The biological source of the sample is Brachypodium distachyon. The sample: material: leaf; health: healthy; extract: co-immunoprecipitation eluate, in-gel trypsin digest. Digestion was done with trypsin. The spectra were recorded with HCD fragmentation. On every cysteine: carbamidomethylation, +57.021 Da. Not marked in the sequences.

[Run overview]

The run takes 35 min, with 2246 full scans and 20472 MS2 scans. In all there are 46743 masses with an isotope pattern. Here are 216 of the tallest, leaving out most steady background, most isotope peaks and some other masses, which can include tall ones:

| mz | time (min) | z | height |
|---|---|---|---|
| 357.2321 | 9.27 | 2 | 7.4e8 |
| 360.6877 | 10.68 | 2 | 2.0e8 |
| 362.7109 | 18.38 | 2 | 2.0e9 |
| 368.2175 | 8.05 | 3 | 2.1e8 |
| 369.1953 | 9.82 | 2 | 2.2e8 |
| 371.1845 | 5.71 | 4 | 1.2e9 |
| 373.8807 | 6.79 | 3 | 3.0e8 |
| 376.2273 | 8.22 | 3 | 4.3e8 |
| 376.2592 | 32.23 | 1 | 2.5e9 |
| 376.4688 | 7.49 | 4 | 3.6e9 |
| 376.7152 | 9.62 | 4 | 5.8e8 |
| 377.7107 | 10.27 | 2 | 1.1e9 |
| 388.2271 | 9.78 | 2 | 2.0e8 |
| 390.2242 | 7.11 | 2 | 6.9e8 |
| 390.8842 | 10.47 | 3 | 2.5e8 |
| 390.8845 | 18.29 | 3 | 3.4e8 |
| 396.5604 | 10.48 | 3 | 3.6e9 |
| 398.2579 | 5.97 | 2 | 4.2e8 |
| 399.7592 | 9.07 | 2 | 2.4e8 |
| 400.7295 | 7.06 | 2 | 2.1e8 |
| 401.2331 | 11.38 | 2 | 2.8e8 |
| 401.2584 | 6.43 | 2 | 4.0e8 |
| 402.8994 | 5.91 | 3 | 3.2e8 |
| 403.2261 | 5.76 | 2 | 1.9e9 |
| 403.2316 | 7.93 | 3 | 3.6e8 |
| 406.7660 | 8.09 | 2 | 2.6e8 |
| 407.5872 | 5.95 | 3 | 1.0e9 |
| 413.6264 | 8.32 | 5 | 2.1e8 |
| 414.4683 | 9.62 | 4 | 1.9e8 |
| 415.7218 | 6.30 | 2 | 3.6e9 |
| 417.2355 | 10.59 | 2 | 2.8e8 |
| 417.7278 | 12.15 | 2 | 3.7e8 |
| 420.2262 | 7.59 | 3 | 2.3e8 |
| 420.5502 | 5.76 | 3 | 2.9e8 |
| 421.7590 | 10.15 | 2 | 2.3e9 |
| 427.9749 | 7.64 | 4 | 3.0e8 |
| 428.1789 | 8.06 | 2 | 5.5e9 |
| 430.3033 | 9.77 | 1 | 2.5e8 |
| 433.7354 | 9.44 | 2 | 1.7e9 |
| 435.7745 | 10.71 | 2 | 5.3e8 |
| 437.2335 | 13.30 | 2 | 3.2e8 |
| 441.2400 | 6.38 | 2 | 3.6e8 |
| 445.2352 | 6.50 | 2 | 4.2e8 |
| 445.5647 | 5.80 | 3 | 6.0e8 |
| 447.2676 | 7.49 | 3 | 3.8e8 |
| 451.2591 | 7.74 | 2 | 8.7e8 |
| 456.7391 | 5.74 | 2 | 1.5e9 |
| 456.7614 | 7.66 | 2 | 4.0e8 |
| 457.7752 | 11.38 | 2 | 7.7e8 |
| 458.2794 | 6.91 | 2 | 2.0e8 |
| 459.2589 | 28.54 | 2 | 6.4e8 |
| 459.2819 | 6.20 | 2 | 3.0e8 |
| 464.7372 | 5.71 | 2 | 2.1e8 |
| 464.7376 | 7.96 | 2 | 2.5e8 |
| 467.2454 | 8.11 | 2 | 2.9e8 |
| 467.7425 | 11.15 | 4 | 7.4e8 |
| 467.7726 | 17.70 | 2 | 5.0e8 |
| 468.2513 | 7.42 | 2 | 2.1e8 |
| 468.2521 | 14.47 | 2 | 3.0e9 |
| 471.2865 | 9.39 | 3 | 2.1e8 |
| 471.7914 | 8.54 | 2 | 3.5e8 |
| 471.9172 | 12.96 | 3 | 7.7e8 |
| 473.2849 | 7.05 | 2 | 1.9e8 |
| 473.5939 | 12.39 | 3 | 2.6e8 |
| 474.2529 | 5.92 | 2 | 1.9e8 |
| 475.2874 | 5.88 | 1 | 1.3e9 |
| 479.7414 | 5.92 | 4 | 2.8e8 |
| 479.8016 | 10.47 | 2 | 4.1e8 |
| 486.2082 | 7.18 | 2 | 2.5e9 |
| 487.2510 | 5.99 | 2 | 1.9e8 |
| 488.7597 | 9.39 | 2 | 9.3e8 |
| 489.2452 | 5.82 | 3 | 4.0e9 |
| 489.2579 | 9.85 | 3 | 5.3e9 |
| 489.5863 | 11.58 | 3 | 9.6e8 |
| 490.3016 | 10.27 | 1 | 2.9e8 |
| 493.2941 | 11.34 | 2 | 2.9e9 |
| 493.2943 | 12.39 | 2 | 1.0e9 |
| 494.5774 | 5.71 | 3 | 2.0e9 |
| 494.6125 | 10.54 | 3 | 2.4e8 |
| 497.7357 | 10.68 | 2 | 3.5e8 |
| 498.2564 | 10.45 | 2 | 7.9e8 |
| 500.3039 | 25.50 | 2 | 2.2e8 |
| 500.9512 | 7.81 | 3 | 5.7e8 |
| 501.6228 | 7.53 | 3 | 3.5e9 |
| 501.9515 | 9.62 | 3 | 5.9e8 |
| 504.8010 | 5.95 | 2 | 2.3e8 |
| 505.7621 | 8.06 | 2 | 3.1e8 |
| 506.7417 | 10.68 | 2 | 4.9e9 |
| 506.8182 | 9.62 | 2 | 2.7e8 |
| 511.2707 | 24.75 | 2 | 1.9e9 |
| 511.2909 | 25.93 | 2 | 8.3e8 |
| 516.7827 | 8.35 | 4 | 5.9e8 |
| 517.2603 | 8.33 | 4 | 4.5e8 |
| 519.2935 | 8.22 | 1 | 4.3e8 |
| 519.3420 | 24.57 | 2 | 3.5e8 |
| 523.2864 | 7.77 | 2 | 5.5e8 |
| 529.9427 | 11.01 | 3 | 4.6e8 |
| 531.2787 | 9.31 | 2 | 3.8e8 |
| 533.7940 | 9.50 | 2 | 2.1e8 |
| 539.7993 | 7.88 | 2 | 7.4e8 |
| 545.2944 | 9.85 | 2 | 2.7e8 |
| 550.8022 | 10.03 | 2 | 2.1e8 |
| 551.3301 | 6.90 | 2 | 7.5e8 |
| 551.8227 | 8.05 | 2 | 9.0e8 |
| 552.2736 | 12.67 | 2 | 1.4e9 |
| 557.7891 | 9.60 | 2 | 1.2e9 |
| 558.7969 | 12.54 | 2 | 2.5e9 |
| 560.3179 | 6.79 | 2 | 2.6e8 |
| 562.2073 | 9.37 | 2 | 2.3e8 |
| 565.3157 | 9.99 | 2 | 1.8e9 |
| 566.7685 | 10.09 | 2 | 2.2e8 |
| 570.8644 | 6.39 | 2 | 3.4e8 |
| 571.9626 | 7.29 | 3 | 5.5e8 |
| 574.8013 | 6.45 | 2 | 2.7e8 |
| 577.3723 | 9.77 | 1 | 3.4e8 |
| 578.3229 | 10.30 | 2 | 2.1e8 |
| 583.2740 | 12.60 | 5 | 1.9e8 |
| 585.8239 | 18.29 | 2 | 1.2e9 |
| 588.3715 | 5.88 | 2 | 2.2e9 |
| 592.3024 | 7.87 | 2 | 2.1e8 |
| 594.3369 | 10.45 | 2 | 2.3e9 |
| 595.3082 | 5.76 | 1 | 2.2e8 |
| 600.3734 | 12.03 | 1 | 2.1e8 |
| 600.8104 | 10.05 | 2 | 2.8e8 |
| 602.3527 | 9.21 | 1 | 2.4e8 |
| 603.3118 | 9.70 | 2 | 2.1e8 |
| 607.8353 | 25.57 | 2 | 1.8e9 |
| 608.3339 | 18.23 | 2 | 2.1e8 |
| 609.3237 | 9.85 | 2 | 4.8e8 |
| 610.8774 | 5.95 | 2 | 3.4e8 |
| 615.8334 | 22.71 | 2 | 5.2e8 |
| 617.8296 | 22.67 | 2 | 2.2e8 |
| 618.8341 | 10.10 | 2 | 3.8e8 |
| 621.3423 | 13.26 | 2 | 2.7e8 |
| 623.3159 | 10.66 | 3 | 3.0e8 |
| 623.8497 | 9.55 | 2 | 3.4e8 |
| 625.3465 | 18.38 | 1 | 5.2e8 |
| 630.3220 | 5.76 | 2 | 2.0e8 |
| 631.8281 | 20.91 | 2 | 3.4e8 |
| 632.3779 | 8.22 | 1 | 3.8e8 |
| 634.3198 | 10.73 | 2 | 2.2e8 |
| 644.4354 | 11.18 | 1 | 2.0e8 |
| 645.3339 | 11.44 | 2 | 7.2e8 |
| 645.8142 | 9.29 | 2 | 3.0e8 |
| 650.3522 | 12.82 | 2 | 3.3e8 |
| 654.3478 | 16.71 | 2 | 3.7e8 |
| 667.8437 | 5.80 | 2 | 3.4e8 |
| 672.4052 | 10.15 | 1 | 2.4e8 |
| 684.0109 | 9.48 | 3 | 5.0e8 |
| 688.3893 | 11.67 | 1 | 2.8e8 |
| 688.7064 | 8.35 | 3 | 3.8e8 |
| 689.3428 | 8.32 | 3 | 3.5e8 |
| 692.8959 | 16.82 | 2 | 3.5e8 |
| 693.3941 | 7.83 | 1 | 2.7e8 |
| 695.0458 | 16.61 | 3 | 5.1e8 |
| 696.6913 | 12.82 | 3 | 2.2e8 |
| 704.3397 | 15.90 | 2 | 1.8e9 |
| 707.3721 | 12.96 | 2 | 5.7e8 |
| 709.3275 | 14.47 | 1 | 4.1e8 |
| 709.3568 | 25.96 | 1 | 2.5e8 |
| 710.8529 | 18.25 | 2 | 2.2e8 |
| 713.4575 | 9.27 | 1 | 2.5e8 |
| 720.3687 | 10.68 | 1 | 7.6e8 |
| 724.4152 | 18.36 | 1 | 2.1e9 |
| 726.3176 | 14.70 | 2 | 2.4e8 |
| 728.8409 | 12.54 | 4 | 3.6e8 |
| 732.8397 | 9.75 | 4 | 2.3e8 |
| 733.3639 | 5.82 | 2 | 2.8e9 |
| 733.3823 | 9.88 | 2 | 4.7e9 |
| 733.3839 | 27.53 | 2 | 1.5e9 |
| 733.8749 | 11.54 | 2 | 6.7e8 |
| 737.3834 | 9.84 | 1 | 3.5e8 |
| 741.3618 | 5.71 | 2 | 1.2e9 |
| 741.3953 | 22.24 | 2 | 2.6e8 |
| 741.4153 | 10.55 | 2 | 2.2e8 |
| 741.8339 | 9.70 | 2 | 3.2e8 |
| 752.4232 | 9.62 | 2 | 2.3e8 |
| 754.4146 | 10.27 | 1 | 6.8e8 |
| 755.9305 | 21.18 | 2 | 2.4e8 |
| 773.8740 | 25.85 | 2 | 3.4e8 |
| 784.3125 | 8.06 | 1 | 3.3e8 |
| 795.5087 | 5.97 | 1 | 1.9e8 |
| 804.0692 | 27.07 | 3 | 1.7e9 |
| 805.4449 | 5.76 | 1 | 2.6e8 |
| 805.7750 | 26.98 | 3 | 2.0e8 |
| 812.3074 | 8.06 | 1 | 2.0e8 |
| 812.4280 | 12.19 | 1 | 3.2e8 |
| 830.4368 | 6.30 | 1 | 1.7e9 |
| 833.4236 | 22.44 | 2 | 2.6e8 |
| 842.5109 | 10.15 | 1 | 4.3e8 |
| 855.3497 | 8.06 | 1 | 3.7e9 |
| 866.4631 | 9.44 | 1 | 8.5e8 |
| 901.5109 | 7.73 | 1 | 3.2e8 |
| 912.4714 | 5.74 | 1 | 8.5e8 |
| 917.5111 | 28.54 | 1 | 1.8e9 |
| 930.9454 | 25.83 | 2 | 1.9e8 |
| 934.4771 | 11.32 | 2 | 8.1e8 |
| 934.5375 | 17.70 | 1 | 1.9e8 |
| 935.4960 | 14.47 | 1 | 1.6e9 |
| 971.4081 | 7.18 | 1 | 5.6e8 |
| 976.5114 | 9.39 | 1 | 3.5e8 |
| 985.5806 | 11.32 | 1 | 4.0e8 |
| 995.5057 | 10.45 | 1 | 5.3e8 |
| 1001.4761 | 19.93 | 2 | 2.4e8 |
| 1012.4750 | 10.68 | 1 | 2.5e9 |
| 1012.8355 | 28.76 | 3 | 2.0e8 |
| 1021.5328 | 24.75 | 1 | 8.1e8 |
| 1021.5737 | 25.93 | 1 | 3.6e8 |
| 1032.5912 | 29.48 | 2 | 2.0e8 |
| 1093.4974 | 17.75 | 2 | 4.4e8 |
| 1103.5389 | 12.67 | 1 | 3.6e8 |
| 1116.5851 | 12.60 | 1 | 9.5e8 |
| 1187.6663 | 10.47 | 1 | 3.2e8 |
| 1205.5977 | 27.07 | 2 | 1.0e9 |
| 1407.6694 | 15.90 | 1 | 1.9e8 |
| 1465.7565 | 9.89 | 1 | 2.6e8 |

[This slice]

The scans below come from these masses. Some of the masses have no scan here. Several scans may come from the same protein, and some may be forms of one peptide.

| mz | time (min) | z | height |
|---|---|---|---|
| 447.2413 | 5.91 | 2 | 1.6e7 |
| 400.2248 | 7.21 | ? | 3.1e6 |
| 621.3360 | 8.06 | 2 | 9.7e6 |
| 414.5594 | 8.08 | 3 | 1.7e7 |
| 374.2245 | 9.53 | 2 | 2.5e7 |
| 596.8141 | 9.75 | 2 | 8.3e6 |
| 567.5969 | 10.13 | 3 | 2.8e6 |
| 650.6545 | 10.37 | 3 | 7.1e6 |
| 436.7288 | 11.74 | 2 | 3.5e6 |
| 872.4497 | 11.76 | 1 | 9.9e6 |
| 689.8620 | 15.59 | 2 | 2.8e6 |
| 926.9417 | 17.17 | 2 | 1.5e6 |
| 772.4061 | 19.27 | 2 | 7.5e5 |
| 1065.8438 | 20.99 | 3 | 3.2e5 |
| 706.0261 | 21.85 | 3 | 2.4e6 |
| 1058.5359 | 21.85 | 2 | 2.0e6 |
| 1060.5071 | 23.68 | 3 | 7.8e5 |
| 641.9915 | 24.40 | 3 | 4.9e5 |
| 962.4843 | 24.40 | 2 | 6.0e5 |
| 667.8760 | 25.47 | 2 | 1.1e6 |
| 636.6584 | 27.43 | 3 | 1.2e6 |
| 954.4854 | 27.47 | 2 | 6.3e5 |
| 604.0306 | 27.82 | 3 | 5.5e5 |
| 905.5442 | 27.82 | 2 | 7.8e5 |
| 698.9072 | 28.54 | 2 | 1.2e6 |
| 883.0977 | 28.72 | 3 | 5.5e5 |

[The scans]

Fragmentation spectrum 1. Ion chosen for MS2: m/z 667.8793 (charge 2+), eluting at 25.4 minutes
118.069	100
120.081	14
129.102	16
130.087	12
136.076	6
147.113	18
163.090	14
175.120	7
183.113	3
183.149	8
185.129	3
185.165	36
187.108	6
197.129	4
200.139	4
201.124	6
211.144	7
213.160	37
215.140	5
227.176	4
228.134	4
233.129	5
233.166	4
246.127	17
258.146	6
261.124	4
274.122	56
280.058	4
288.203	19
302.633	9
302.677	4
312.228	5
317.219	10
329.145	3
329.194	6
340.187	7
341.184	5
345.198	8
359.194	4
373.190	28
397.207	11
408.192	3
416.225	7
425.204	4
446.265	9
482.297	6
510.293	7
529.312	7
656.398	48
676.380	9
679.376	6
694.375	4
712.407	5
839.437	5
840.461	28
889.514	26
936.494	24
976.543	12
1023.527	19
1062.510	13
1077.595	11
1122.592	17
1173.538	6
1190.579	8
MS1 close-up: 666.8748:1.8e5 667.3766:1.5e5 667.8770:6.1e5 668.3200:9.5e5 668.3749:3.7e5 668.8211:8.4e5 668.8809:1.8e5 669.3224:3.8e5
Assigned peaks: 175.120 = y1 +R; 329.194 = y3 +PG; 416.225 = y4 +S; 529.312 = y5 +L; 676.380 = y6 +F; 839.437 = y7 +Y; 936.494 = y8 +P; 1023.527 = y9 +S; 1122.592 = y10 +V; 213.160 = b2 +VI; 312.228 = b3 +V; 185.165 = a2; 408.192 = internal PYF; 120.081 = imm. F; 136.076 = imm. Y
Best match: VIVSPYFLSPGR (very strong)
Protein: Uncharacterized protein (LOC100837021, I1ITN5)

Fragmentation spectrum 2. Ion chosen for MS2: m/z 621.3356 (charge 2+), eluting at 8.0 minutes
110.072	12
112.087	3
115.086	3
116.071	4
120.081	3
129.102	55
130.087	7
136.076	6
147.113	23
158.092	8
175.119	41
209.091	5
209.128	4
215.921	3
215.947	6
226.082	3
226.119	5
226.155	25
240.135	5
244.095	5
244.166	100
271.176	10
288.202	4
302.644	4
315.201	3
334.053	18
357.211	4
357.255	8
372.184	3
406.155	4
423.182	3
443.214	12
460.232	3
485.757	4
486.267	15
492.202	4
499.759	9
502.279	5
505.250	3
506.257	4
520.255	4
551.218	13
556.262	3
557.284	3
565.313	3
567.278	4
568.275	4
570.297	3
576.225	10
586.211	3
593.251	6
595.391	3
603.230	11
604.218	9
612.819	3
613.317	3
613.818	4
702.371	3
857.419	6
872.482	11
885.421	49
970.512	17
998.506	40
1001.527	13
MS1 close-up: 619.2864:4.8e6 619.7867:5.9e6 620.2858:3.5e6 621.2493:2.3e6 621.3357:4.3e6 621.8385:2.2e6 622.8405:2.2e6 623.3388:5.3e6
Assigned peaks: 147.113 = y1 +K; 244.166 = y2 +P; 556.262 = b4; 885.421 = b7 +ISE; 443.214 = b7++; 998.506 = b8 +L; 499.759 = b8++; 129.102 = y1-H2O; 130.087 = y1-NH3; 226.155 = y2-H2O; 970.512 = a8; 612.819 = precursor-NH3++; 110.072 = imm. H; 112.087 = imm. R-NH3; 120.081 = imm. F; 613.317 = precursor-NH3++ isotope; 613.818 = precursor-NH3++ 2nd isotope
Best match: HFRDISELPK (strong)
Protein: Soluble inorganic pyrophosphatase (LOC100821009, I1ID04)

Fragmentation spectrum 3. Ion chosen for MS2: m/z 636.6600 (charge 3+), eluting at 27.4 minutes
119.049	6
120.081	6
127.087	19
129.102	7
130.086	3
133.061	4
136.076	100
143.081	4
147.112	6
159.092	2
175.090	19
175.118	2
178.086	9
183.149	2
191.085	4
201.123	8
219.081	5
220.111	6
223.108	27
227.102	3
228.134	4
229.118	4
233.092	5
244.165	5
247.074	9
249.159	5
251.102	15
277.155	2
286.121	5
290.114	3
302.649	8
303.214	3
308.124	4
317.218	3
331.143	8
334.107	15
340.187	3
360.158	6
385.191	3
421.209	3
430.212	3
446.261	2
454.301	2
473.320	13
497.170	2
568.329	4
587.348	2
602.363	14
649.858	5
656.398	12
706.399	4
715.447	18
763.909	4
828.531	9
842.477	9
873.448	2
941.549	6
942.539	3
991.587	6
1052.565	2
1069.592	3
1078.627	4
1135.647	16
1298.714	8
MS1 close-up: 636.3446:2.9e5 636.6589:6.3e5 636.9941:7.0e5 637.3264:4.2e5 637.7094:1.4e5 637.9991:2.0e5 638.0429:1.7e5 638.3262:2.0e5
Assigned peaks: 147.112 = y1 +K; 303.214 = y2 +R; 473.320 = y4 +GL; 602.363 = y5 +E; 715.447 = y6 +I; 828.531 = y7 +I; 991.587 = y8 +Y; 1078.627 = y9 +S; 1135.647 = y10 +G; 568.329 = y10++; 1298.714 = y11 +Y; 649.858 = y11++; 706.399 = y12++ +L; 763.909 = y13++ +D; 251.102 = b2 +YS; 497.170 = b4 +MD; 129.102 = y1-H2O; 130.086 = y1-NH3; 233.092 = b2-H2O; 223.108 = a2; 191.085 = internal SM-CO; 201.123 = internal DL-CO; 219.081 = internal SM; 229.118 = internal DL; 247.074 = internal MD; 249.159 = internal LY-CO; 277.155 = internal LY; 290.114 = internal YGS-H2O; 308.124 = internal YGS; 334.107 = internal SMD; 360.158 = internal MDL; 421.209 = internal LYGS; 136.076 = imm. Y
Best match: YSMDLYGSYIIEGLRK (very strong)
Protein: Soluble inorganic pyrophosphatase (LOC100821009, I1ID04)

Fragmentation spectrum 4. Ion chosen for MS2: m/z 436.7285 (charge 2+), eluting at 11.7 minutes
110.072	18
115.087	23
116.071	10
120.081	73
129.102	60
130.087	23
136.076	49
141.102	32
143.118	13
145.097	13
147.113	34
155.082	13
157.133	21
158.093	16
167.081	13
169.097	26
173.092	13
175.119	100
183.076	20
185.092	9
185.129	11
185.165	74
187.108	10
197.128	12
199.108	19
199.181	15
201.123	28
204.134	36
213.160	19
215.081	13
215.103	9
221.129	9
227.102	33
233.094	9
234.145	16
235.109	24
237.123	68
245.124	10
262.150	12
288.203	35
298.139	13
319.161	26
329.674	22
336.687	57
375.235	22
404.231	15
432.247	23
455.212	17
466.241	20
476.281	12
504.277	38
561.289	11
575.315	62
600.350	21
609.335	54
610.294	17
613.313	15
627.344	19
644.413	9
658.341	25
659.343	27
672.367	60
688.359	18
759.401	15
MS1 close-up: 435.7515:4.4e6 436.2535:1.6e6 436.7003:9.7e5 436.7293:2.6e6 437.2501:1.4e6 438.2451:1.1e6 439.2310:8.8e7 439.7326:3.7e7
Assigned peaks: 175.119 = y1 +R; 262.150 = y2 +S; 375.235 = y3 +L; 504.277 = y4 +E; 575.315 = y5 +A; 672.367 = y6 +P; 336.687 = y6++; 298.139 = b3 +[Acetyl]-SAP; 158.093 = y1-NH3; 245.124 = y2-NH3; 183.076 = b2-H2O; 173.092 = a2
Best match: [Acetyl]-SAPAELSR (very strong)
Protein: GF14g protein (LOC100824144, I1IYI7)

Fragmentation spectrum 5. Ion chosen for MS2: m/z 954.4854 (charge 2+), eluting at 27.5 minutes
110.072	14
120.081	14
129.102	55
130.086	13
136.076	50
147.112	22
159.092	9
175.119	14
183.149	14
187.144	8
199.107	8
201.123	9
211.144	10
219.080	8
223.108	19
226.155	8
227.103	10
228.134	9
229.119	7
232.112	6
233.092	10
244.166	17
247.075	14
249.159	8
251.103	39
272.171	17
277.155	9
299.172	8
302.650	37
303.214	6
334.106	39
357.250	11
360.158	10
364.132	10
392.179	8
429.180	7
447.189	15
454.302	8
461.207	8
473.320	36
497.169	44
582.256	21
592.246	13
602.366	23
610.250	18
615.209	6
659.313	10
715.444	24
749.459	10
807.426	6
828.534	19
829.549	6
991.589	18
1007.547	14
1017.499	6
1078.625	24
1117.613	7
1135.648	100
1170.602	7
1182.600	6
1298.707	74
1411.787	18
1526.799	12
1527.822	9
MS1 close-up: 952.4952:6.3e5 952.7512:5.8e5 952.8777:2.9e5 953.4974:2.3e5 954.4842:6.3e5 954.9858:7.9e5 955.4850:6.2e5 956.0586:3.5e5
The same neutral mass as scan 3, at another charge and at about the same time. Recurring here: scan 3's y4, y5, y6, y7, y8, y9, y10 and y11.
Assigned peaks: 147.112 = y1 +K; 303.214 = y2 +R; 473.320 = y4 +GL; 602.366 = y5 +E; 715.444 = y6 +I; 828.534 = y7 +I; 991.589 = y8 +Y; 1078.625 = y9 +S; 1135.648 = y10 +G; 1298.707 = y11 +Y; 1411.787 = y12 +L; 1526.799 = y13 +D; 251.103 = b2 +YS; 497.169 = b4 +MD; 610.250 = b5 +L; 129.102 = y1-H2O; 130.086 = y1-NH3; 233.092 = b2-H2O; 364.132 = b3-H2O; 592.246 = b5-H2O; 223.108 = a2; 582.256 = a5; 201.123 = internal DL-CO; 219.080 = internal SM; 229.119 = internal DL; 247.075 = internal MD; 249.159 = internal LY-CO; 277.155 = internal LY; 334.106 = internal SMD; 360.158 = internal MDL; 392.179 = internal DLY; 447.189 = internal SMDL; 136.076 = imm. Y
Best match: YSMDLYGSYIIEGLRK (very strong)
Protein: Soluble inorganic pyrophosphatase (LOC100821009, I1ID04)

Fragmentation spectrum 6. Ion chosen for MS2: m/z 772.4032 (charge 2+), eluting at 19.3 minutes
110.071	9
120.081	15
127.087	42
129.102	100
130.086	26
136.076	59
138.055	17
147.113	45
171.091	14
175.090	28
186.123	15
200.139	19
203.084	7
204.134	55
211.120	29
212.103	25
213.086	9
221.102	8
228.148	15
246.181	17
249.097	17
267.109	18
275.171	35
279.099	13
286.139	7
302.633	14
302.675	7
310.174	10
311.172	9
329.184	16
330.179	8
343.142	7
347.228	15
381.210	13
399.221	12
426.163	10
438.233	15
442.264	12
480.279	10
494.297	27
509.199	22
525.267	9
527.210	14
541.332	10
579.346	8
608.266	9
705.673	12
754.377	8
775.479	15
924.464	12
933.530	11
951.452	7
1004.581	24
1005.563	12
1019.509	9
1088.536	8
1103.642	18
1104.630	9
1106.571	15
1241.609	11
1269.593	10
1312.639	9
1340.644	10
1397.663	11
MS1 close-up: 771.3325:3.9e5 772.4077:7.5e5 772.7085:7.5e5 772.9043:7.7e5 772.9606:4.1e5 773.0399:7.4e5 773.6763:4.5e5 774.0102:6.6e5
Assigned peaks: 147.113 = y1 +K; 204.134 = y2 +G; 275.171 = y3 +A; 438.233 = y4 +Y; 525.267 = y5 +S; 228.148 = b2 +AR; 1106.571 = b10; 1340.644 = b12 +YA; 1397.663 = b13 +G; 129.102 = y1-H2O; 130.086 = y1-NH3; 186.123 = y2-H2O; 211.120 = b2-NH3; 1088.536 = b10-H2O; 120.081 = imm. F; 136.076 = imm. Y
Best match: ARPFFLTGESYAGK (strong)
Protein: Carboxypeptidase (LOC100826536, I1HG14)

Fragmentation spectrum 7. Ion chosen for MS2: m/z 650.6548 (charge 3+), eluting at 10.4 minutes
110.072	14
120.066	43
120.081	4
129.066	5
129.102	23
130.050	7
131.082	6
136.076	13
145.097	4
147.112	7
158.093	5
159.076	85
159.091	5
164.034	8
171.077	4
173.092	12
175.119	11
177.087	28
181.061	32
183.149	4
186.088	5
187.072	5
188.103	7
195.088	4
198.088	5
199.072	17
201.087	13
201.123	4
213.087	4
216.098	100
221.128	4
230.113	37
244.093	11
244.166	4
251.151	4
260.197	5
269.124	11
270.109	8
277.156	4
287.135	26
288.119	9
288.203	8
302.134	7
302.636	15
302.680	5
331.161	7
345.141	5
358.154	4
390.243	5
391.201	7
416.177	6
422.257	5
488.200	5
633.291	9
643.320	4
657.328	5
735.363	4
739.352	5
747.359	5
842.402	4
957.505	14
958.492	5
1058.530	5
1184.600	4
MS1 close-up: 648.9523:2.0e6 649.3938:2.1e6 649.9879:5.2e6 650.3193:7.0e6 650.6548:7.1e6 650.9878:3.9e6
Assigned peaks: -
Best match: none found

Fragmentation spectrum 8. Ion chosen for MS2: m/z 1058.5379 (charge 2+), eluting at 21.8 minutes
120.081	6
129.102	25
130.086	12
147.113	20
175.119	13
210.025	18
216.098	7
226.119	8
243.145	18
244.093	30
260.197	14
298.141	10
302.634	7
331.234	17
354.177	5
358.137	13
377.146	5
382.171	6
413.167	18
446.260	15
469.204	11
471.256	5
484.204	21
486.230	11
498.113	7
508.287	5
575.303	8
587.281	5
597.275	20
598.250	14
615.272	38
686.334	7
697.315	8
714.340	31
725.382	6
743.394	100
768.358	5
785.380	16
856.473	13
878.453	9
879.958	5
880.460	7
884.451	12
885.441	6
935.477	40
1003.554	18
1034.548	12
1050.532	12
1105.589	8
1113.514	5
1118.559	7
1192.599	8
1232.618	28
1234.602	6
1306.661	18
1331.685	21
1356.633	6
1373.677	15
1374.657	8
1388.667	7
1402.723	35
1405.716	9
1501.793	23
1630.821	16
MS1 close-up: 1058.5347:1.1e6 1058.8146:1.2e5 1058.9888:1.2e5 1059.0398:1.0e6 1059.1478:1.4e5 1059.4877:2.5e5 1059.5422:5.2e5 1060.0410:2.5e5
Assigned peaks: 147.113 = y1 +K; 260.197 = y2 +I; 331.234 = y3 +A; 446.260 = y4 +D; 575.303 = y5 +E; 743.394 = y7 +PA; 856.473 = y8 +L; 1003.554 = y9 +F; 1118.559 = y10 +D; 1232.618 = y11 +N; 1331.685 = y12 +V; 1402.723 = y13 +A; 1501.793 = y14 +V; 1630.821 = y15 +E; 879.958 = y16++ +K; 244.093 = b2 +NE; 358.137 = b3 +N; 486.230 = b4 +K; 615.272 = b5 +E; 714.340 = b6 +V; 785.380 = b7 +A; 884.451 = b8 +V; 1113.514 = b10 +ND; 1373.677 = b12 +FL; 129.102 = y1-H2O; 130.086 = y1-NH3; 725.382 = y7-H2O; 469.204 = b4-NH3; 598.250 = b5-NH3; 697.315 = b6-NH3; 768.358 = b7-NH3; 1356.633 = b12-NH3; 216.098 = a2; 587.281 = a5; 243.145 = internal NK; 298.141 = internal PAE; 377.146 = internal NDF; 413.167 = internal PAED; 471.256 = internal NKEV; 484.204 = internal PAEDA; 120.081 = imm. F; 880.460 = y16++ isotope
Best match: NENKEVAVNDFLPAEDAIK (very strong)
Protein: Soluble inorganic pyrophosphatase (LOC100821009, I1ID04)

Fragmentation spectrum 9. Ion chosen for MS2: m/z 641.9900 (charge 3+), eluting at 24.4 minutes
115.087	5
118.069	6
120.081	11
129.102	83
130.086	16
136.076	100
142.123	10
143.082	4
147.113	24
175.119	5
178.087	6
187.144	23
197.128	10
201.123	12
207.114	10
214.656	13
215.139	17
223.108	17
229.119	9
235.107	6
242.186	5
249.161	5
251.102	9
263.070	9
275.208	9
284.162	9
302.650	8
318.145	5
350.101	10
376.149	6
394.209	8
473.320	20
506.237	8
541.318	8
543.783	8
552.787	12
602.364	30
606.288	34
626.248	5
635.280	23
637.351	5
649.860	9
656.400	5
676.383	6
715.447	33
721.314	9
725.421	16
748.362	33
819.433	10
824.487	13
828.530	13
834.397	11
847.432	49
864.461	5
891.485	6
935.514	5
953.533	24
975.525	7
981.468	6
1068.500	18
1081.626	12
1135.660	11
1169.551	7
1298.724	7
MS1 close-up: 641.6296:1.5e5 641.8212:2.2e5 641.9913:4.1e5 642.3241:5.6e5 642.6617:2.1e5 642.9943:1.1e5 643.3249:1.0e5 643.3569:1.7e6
Against scan 3, the neutral mass is about 15.99 Da heavier. Recurring here: scan 3's b2, y1, y4, y5, y6, y7, y11 and y11++.
Assigned peaks: 147.113 = y1 +K; 473.320 = y4 +GLR; 602.364 = y5 +E; 715.447 = y6 +I; 828.530 = y7 +I; 1298.724 = y11; 649.860 = y11++; 251.102 = b2 +YS; 626.248 = b5 +M[Oxidation]DL; 129.102 = y1-H2O; 130.086 = y1-NH3; 223.108 = a2; 350.101 = internal SM[Oxidation]D; 136.076 = imm. Y
Best match: YSM[Oxidation]DLYGSYIIEGLRK (very strong)
Protein: Soluble inorganic pyrophosphatase (LOC100821009, I1ID04)

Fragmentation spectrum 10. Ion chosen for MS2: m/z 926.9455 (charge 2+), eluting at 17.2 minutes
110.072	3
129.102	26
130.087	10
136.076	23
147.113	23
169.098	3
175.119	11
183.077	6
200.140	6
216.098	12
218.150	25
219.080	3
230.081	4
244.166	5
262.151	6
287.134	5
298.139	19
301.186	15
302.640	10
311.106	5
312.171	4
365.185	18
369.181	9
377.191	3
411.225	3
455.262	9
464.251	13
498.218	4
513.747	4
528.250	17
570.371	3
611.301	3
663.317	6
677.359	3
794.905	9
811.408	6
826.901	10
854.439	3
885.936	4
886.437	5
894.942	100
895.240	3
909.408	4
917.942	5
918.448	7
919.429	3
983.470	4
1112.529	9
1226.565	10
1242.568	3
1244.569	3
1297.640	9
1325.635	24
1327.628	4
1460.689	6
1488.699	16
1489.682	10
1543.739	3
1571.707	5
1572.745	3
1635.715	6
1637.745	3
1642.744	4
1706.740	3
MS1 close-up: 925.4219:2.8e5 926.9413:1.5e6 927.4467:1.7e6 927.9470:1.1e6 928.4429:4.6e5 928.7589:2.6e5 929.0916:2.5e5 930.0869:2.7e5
Relative to scan 4, the neutral mass is about 980.43 Da heavier. Recurring here: that scan's b3. Moved by the same mass, divided by the ion's charge: that scan's y2 to 1242.568 (y10 here), y6++ to 826.901 (y14++ here).
Assigned peaks: 147.113 = y1 +K; 218.150 = y2 +A; 365.185 = y3 +M[Oxidation]; 528.250 = y4 +Y; 1242.568 = y10; 826.901 = y14++; 298.139 = b3 +[Acetyl]-SAP; 369.181 = b4 +A; 498.218 = b5 +E; 611.301 = b6 +L; 854.439 = b8 +SR; 983.470 = b9 +E; 1112.529 = b10 +E; 1226.565 = b11 +N; 1325.635 = b12 +V; 663.317 = b12++; 1488.699 = b13 +Y; 1635.715 = b14 +M[Oxidation]; 129.102 = y1-H2O; 130.087 = y1-NH3; 200.140 = y2-H2O; 301.186 = y3-CH4SO; 464.251 = y4-CH4SO; 677.359 = y6-CH4SO; 794.905 = y14-CH4SO++; 183.077 = b2-H2O; 1297.640 = a12; 894.942 = precursor-CH4SO++; 917.942 = precursor-H2O++; 169.098 = internal AP; 219.080 = internal M[Oxidation]A; 311.106 = internal YM[Oxidation]; 411.225 = internal PAEL; 136.076 = imm. Y; 918.448 = precursor-H2O++ isotope
Best match: [Acetyl]-SAPAELSREENVYM[Oxidation]AK (very strong)
Protein: GF14g protein (LOC100824144, I1IYI7)

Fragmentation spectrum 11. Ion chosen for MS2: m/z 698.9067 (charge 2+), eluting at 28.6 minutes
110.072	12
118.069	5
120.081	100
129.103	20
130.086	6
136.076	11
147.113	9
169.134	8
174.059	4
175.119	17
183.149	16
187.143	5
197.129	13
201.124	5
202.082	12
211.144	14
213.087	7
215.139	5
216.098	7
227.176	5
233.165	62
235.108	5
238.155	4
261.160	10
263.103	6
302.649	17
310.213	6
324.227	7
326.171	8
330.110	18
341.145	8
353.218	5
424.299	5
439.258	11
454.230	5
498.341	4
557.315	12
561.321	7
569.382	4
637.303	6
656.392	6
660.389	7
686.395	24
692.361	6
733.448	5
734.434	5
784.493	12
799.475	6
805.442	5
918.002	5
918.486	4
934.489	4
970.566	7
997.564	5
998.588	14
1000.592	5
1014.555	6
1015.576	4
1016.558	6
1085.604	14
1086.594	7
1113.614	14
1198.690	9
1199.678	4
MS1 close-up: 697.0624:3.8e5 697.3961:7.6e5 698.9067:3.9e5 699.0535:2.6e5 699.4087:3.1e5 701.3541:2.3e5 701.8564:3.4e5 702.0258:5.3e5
Assigned peaks: 147.113 = y1 +K; 561.321 = y5; 660.389 = y6 +V; 1016.558 = y9 +DQL; 1113.614 = y10 +P; 557.315 = y10++; 129.103 = y1-H2O; 130.086 = y1-NH3
Best match: LGLPDQLVATLEK (strong)
Protein: RNA helicase (LOC100823441, I1GLD2)

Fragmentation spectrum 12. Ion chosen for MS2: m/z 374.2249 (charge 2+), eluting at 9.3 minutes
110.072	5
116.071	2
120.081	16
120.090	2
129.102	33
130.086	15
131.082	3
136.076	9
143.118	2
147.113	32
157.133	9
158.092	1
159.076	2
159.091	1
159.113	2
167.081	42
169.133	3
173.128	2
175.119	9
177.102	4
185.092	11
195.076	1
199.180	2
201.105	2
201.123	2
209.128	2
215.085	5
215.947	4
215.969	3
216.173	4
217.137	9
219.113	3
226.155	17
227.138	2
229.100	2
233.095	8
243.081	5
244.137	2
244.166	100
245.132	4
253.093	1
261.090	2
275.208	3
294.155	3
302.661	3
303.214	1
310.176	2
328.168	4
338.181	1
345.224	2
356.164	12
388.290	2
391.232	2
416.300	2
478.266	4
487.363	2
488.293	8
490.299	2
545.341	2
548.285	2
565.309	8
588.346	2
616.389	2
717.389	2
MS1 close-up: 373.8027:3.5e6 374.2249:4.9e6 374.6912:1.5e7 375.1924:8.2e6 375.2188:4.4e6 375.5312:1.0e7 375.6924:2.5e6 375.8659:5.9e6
Assigned peaks: 147.113 = y1 +K; 244.166 = y2 +P; 391.232 = y3 +F; 490.299 = y4 +V; 201.123 = b2 +TV; 129.102 = y1-H2O; 130.086 = y1-NH3; 226.155 = y2-H2O; 227.138 = y2-NH3; 173.128 = a2; 120.081 = imm. F
Best match: TVGVFPK (moderate)

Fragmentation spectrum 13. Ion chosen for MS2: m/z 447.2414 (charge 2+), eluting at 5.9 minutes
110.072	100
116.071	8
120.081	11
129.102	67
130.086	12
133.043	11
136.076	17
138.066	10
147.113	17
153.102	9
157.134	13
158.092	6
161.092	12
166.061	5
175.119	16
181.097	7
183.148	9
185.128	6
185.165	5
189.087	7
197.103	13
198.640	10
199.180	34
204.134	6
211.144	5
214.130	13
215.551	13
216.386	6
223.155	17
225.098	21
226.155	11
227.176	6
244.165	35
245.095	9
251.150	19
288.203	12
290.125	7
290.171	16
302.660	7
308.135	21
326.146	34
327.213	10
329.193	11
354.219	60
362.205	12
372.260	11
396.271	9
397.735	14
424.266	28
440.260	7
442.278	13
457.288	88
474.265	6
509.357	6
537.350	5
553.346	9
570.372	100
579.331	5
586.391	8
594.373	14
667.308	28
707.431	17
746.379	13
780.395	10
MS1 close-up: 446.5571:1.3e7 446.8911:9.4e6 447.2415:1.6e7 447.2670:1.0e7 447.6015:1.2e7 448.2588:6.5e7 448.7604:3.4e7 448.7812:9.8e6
Assigned peaks: 147.113 = y1 +K; 362.205 = y3 +SQ; 667.308 = y6 +SSM; 780.395 = y7 +L; 227.176 = b2 +IL; 129.102 = y1-H2O; 130.086 = y1-NH3; 199.180 = a2
Best match: ILSSMSQK (strong)
Protein: Soluble inorganic pyrophosphatase (LOC100821009, I1ID04)

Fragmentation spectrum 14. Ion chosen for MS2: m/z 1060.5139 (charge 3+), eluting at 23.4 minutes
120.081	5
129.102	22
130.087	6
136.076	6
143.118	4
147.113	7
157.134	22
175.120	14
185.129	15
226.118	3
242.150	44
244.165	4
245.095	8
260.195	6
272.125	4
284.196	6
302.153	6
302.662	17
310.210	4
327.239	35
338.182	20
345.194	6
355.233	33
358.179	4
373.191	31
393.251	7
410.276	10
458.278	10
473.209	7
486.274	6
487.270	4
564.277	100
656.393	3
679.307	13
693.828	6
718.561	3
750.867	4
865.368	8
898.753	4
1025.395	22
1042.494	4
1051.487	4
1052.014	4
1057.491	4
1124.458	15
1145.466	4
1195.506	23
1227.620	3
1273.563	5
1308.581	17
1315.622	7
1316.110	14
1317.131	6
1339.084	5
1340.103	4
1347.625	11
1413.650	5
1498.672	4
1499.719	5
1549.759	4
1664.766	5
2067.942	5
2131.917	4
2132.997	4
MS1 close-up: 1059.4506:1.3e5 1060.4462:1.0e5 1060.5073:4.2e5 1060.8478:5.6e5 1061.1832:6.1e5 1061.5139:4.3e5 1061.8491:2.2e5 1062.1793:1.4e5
Assigned peaks: 175.120 = y1 +R; 338.182 = y2 +Y; 564.277 = y4 +PE; 679.307 = y5 +D; 865.368 = y7 +AD; 1025.395 = y8 +C; 1124.458 = y9 +V; 1195.506 = y10 +A; 1308.581 = y11 +I; 1549.759 = y13 +KI; 1347.625 = y23++; 185.129 = b2 +AI; 242.150 = b3 +G; 355.233 = b4 +L; 486.274 = b5 +M; 1315.622 = y23-CH4SO++; 1498.672 = b14-NH3; 157.134 = a2; 327.239 = a4; 458.278 = a5; 245.095 = internal PM[Oxidation]; 284.196 = internal IGL; 302.153 = internal GLM; 358.179 = internal PM[Oxidation]I; 473.209 = internal PM[Oxidation]ID; 136.076 = imm. Y
Best match: AIGLMPM[Oxidation]IDQGEKDDKIIAVCADDPEYR (very strong)
Protein: Soluble inorganic pyrophosphatase (LOC100821009, I1ID04)

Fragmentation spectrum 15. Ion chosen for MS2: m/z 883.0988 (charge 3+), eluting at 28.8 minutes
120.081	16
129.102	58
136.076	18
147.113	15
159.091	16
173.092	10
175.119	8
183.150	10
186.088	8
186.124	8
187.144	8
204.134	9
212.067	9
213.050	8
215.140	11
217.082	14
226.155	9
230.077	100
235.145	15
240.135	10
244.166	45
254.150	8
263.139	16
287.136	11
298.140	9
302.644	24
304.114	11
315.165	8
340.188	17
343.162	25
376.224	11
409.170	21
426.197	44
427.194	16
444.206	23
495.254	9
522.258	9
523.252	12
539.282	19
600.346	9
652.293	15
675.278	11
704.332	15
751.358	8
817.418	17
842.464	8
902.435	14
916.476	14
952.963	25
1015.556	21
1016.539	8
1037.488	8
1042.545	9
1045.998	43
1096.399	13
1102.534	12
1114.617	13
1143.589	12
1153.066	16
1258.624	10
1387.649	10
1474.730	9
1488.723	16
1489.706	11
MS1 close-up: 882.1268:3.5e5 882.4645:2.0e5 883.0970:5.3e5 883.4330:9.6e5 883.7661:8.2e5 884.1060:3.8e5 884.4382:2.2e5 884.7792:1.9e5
Assigned peaks: 147.113 = y1 +K; 244.166 = y2 +P; 600.346 = y5 +REA; 842.464 = y7 +EI; 1042.545 = y9 +AE; 1143.589 = y10 +T; 1258.624 = y11 +D; 1387.649 = y12 +E; 1488.723 = y13 +T; 902.435 = y16++ +SDI; 952.963 = y17++ +T; 1045.998 = y18++ +W; 1153.066 = y20++ +TL; 230.077 = b2 +DN; 343.162 = b3 +L; 444.206 = b4 +T; 1102.534 = b19++; 129.102 = y1-H2O; 226.155 = y2-H2O; 1037.488 = y18-NH3++; 212.067 = b2-H2O; 213.050 = b2-NH3; 426.197 = b4-H2O; 539.282 = b5-H2O; 315.165 = a3; 173.092 = internal TA; 187.144 = internal LT-CO; 215.140 = internal LT; 217.082 = internal DT; 298.140 = internal EAP; 304.114 = internal TSD; 159.091 = imm. W
Best match: DNLTLWTSDITEDTAEEIREAPK (very strong)
Protein: GF14g protein (LOC100824144, I1IYI7)

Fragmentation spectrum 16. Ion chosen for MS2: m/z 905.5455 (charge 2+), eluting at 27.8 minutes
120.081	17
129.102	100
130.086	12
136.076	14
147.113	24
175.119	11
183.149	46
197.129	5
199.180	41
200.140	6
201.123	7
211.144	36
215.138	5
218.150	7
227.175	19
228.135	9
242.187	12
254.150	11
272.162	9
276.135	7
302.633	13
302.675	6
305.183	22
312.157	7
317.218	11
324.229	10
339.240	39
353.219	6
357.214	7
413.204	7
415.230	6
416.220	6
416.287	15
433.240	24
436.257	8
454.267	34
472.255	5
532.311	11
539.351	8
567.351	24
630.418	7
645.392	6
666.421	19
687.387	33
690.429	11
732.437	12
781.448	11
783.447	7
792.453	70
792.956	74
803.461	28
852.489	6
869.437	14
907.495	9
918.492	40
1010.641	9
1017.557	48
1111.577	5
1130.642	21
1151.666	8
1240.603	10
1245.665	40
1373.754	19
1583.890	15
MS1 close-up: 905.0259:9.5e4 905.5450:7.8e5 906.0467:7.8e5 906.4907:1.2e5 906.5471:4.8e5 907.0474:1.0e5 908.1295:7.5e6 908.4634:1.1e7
Assigned peaks: 147.113 = y1 +K; 218.150 = y2 +A; 305.183 = y3 +S; 433.240 = y4 +Q; 532.311 = y5 +V; 645.392 = y6 +L; 803.461 = y8 +AS; 918.492 = y9 +D; 1017.557 = y10 +V; 1130.642 = y11 +I; 1245.665 = y12 +D; 1373.754 = y13 +K; 687.387 = y13++; 1583.890 = y15 +PL; 792.453 = y15++; 227.175 = b2 +LI; 324.229 = b3 +P; 129.102 = y1-H2O; 130.086 = y1-NH3; 200.140 = y2-H2O; 201.123 = y2-NH3; 415.230 = y4-H2O; 416.220 = y4-NH3; 783.447 = y15-H2O++; 199.180 = a2; 183.149 = internal IP-CO; 211.144 = internal IP; 228.135 = internal VQ; 242.187 = internal LK; 254.150 = internal ASL-H2O; 272.162 = internal ASL; 339.240 = internal PLK; 357.214 = internal LKD; 454.267 = internal PLKD; 567.351 = internal PLKDI; 666.421 = internal PLKDIV; 792.956 = y15++ isotope
Best match: LIPLKDIVDASLVQSAK (very strong)
Protein: Acetyl-coenzyme A synthetase (LOC100827025, A0A0Q3H2T2)

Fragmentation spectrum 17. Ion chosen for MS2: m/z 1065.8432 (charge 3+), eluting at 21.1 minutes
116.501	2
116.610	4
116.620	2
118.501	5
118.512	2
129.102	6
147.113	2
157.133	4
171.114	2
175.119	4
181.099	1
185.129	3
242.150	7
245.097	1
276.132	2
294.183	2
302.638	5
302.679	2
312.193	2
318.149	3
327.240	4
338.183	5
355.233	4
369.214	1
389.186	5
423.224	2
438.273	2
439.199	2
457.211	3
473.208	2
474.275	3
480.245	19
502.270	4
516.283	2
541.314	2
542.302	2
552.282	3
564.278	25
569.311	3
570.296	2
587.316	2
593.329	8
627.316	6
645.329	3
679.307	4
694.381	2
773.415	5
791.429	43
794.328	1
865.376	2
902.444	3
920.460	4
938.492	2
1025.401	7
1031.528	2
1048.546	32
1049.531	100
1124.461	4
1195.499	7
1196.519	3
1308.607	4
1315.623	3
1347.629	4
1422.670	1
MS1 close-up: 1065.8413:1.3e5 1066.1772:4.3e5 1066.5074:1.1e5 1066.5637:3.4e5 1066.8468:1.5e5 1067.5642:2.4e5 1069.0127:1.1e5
Relative to scan 14, this peptide measures about 15.99 Da heavier. Recurring here: scan 14's y4, y5, y7, y8, y9, y10, y11 and y23++. Shifted by that mass: scan 14's b5 to 502.270.
Assigned peaks: 175.119 = y1 +R; 338.183 = y2 +Y; 564.278 = y4 +PE; 679.307 = y5 +D; 794.328 = y6 +D; 865.376 = y7 +A; 1025.401 = y8 +C; 1124.461 = y9 +V; 1195.499 = y10 +A; 1308.607 = y11 +I; 1347.629 = y23++; 185.129 = b2 +AI; 242.150 = b3 +G; 355.233 = b4 +L; 502.270 = b5 +M[Oxidation]; 1315.623 = y23-CH4SO++; 438.273 = b5-CH4SO; 157.133 = a2; 327.240 = a4; 474.275 = a5; 318.149 = internal GLM[Oxidation]; 473.208 = internal PM[Oxidation]ID
Best match: AIGLM[Oxidation]PM[Oxidation]IDQGEKDDKIIAVCADDPEYR (very strong)
Protein: Soluble inorganic pyrophosphatase (LOC100821009, I1ID04)

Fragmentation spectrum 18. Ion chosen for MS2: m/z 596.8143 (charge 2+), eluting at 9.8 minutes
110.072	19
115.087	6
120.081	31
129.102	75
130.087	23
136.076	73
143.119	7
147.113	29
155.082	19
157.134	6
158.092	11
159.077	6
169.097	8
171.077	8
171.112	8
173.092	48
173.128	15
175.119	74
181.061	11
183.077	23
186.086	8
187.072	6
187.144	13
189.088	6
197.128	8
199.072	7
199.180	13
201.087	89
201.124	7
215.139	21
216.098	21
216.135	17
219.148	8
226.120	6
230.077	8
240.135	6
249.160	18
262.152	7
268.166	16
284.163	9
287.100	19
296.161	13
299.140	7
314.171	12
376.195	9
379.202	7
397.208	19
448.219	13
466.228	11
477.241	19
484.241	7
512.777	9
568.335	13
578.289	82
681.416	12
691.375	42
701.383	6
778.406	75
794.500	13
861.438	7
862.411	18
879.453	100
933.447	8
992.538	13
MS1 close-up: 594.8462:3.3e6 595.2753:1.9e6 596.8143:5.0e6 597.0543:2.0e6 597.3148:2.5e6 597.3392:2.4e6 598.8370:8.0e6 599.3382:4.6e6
Assigned peaks: 175.119 = y1 +R; 262.152 = y2 +S; 376.195 = y3 +N; 477.241 = y4 +T; 578.289 = y5 +T; 691.375 = y6 +I; 778.406 = y7 +S; 879.453 = y8 +T; 992.538 = y9 +I; 201.087 = b2 +EA; 314.171 = b3 +I; 158.092 = y1-NH3; 861.438 = y8-H2O; 183.077 = b2-H2O; 296.161 = b3-H2O; 397.208 = b4-H2O; 484.241 = b5-H2O; 173.092 = a2; 171.077 = internal TS-H2O; 173.128 = internal SI-CO; 187.144 = internal IT-CO; 189.088 = internal TS; 197.128 = internal IT-H2O; 201.124 = internal SI; 215.139 = internal IT; 216.098 = internal TN
Best match: EAITSITTNSR (very strong)
Protein: Ribosomal protein (LOC100840807, I1HTL3)

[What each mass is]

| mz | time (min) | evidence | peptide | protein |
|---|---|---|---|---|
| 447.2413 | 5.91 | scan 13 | ILSSMSQK | Soluble inorganic pyrophosphatase (I1ID04) |
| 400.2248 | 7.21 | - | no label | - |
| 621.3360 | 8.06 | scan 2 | HFRDISELPK | Soluble inorganic pyrophosphatase (I1ID04) |
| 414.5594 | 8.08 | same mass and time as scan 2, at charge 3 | HFRDISELPK | Soluble inorganic pyrophosphatase (I1ID04) |
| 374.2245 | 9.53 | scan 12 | TVGVFPK (uncertain) | - |
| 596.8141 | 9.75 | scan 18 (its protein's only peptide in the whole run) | EAITSITTNSR | Ribosomal protein (I1HTL3) (rests on one peptide) |
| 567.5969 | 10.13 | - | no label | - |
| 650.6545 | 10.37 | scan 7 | no label | - |
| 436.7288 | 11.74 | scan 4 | [Acetyl]-SAPAELSR | GF14g protein (I1IYI7) |
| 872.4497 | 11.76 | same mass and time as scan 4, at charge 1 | [Acetyl]-SAPAELSR | GF14g protein (I1IYI7) |
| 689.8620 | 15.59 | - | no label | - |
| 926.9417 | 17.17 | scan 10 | [Acetyl]-SAPAELSREENVYM[Oxidation]AK | GF14g protein (I1IYI7) |
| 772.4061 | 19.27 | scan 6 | ARPFFLTGESYAGK | Carboxypeptidase (I1HG14) |
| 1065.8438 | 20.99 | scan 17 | AIGLM[Oxidation]PM[Oxidation]IDQGEKDDKIIAVCADDPEYR | Soluble inorganic pyrophosphatase (I1ID04) |
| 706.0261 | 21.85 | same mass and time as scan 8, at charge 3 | NENKEVAVNDFLPAEDAIK | Soluble inorganic pyrophosphatase (I1ID04) |
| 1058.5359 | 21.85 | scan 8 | NENKEVAVNDFLPAEDAIK | Soluble inorganic pyrophosphatase (I1ID04) |
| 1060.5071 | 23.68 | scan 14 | AIGLMPM[Oxidation]IDQGEKDDKIIAVCADDPEYR | Soluble inorganic pyrophosphatase (I1ID04) |
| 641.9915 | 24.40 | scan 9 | YSM[Oxidation]DLYGSYIIEGLRK | Soluble inorganic pyrophosphatase (I1ID04) |
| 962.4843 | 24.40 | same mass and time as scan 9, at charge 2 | YSM[Oxidation]DLYGSYIIEGLRK | Soluble inorganic pyrophosphatase (I1ID04) |
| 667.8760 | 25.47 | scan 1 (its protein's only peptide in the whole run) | VIVSPYFLSPGR | Uncharacterized protein (I1ITN5) (rests on one peptide) |
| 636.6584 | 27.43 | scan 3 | YSMDLYGSYIIEGLRK | Soluble inorganic pyrophosphatase (I1ID04) |
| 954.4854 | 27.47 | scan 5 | YSMDLYGSYIIEGLRK | Soluble inorganic pyrophosphatase (I1ID04) |
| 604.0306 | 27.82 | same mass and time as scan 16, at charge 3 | LIPLKDIVDASLVQSAK | Acetyl-coenzyme A synthetase (A0A0Q3H2T2) |
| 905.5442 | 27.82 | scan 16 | LIPLKDIVDASLVQSAK | Acetyl-coenzyme A synthetase (A0A0Q3H2T2) |
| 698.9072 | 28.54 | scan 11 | LGLPDQLVATLEK | RNA helicase (I1GLD2) |
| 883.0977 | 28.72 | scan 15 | DNLTLWTSDITEDTAEEIREAPK | GF14g protein (I1IYI7) |

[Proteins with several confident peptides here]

- Scans 2, 3, 5, 8, 9, 13, 14 and 17: 5 peptides of Soluble inorganic pyrophosphatase (LOC100821009, I1ID04). These scans cover residues 23-30, 123-160, 176-194 and 198-213 of its 213 residues.
- Scans 4, 10 and 15: 3 peptides of GF14g protein (LOC100824144, I1IYI7). These scans cover residues 2-17 and 233-255 of its 262 residues.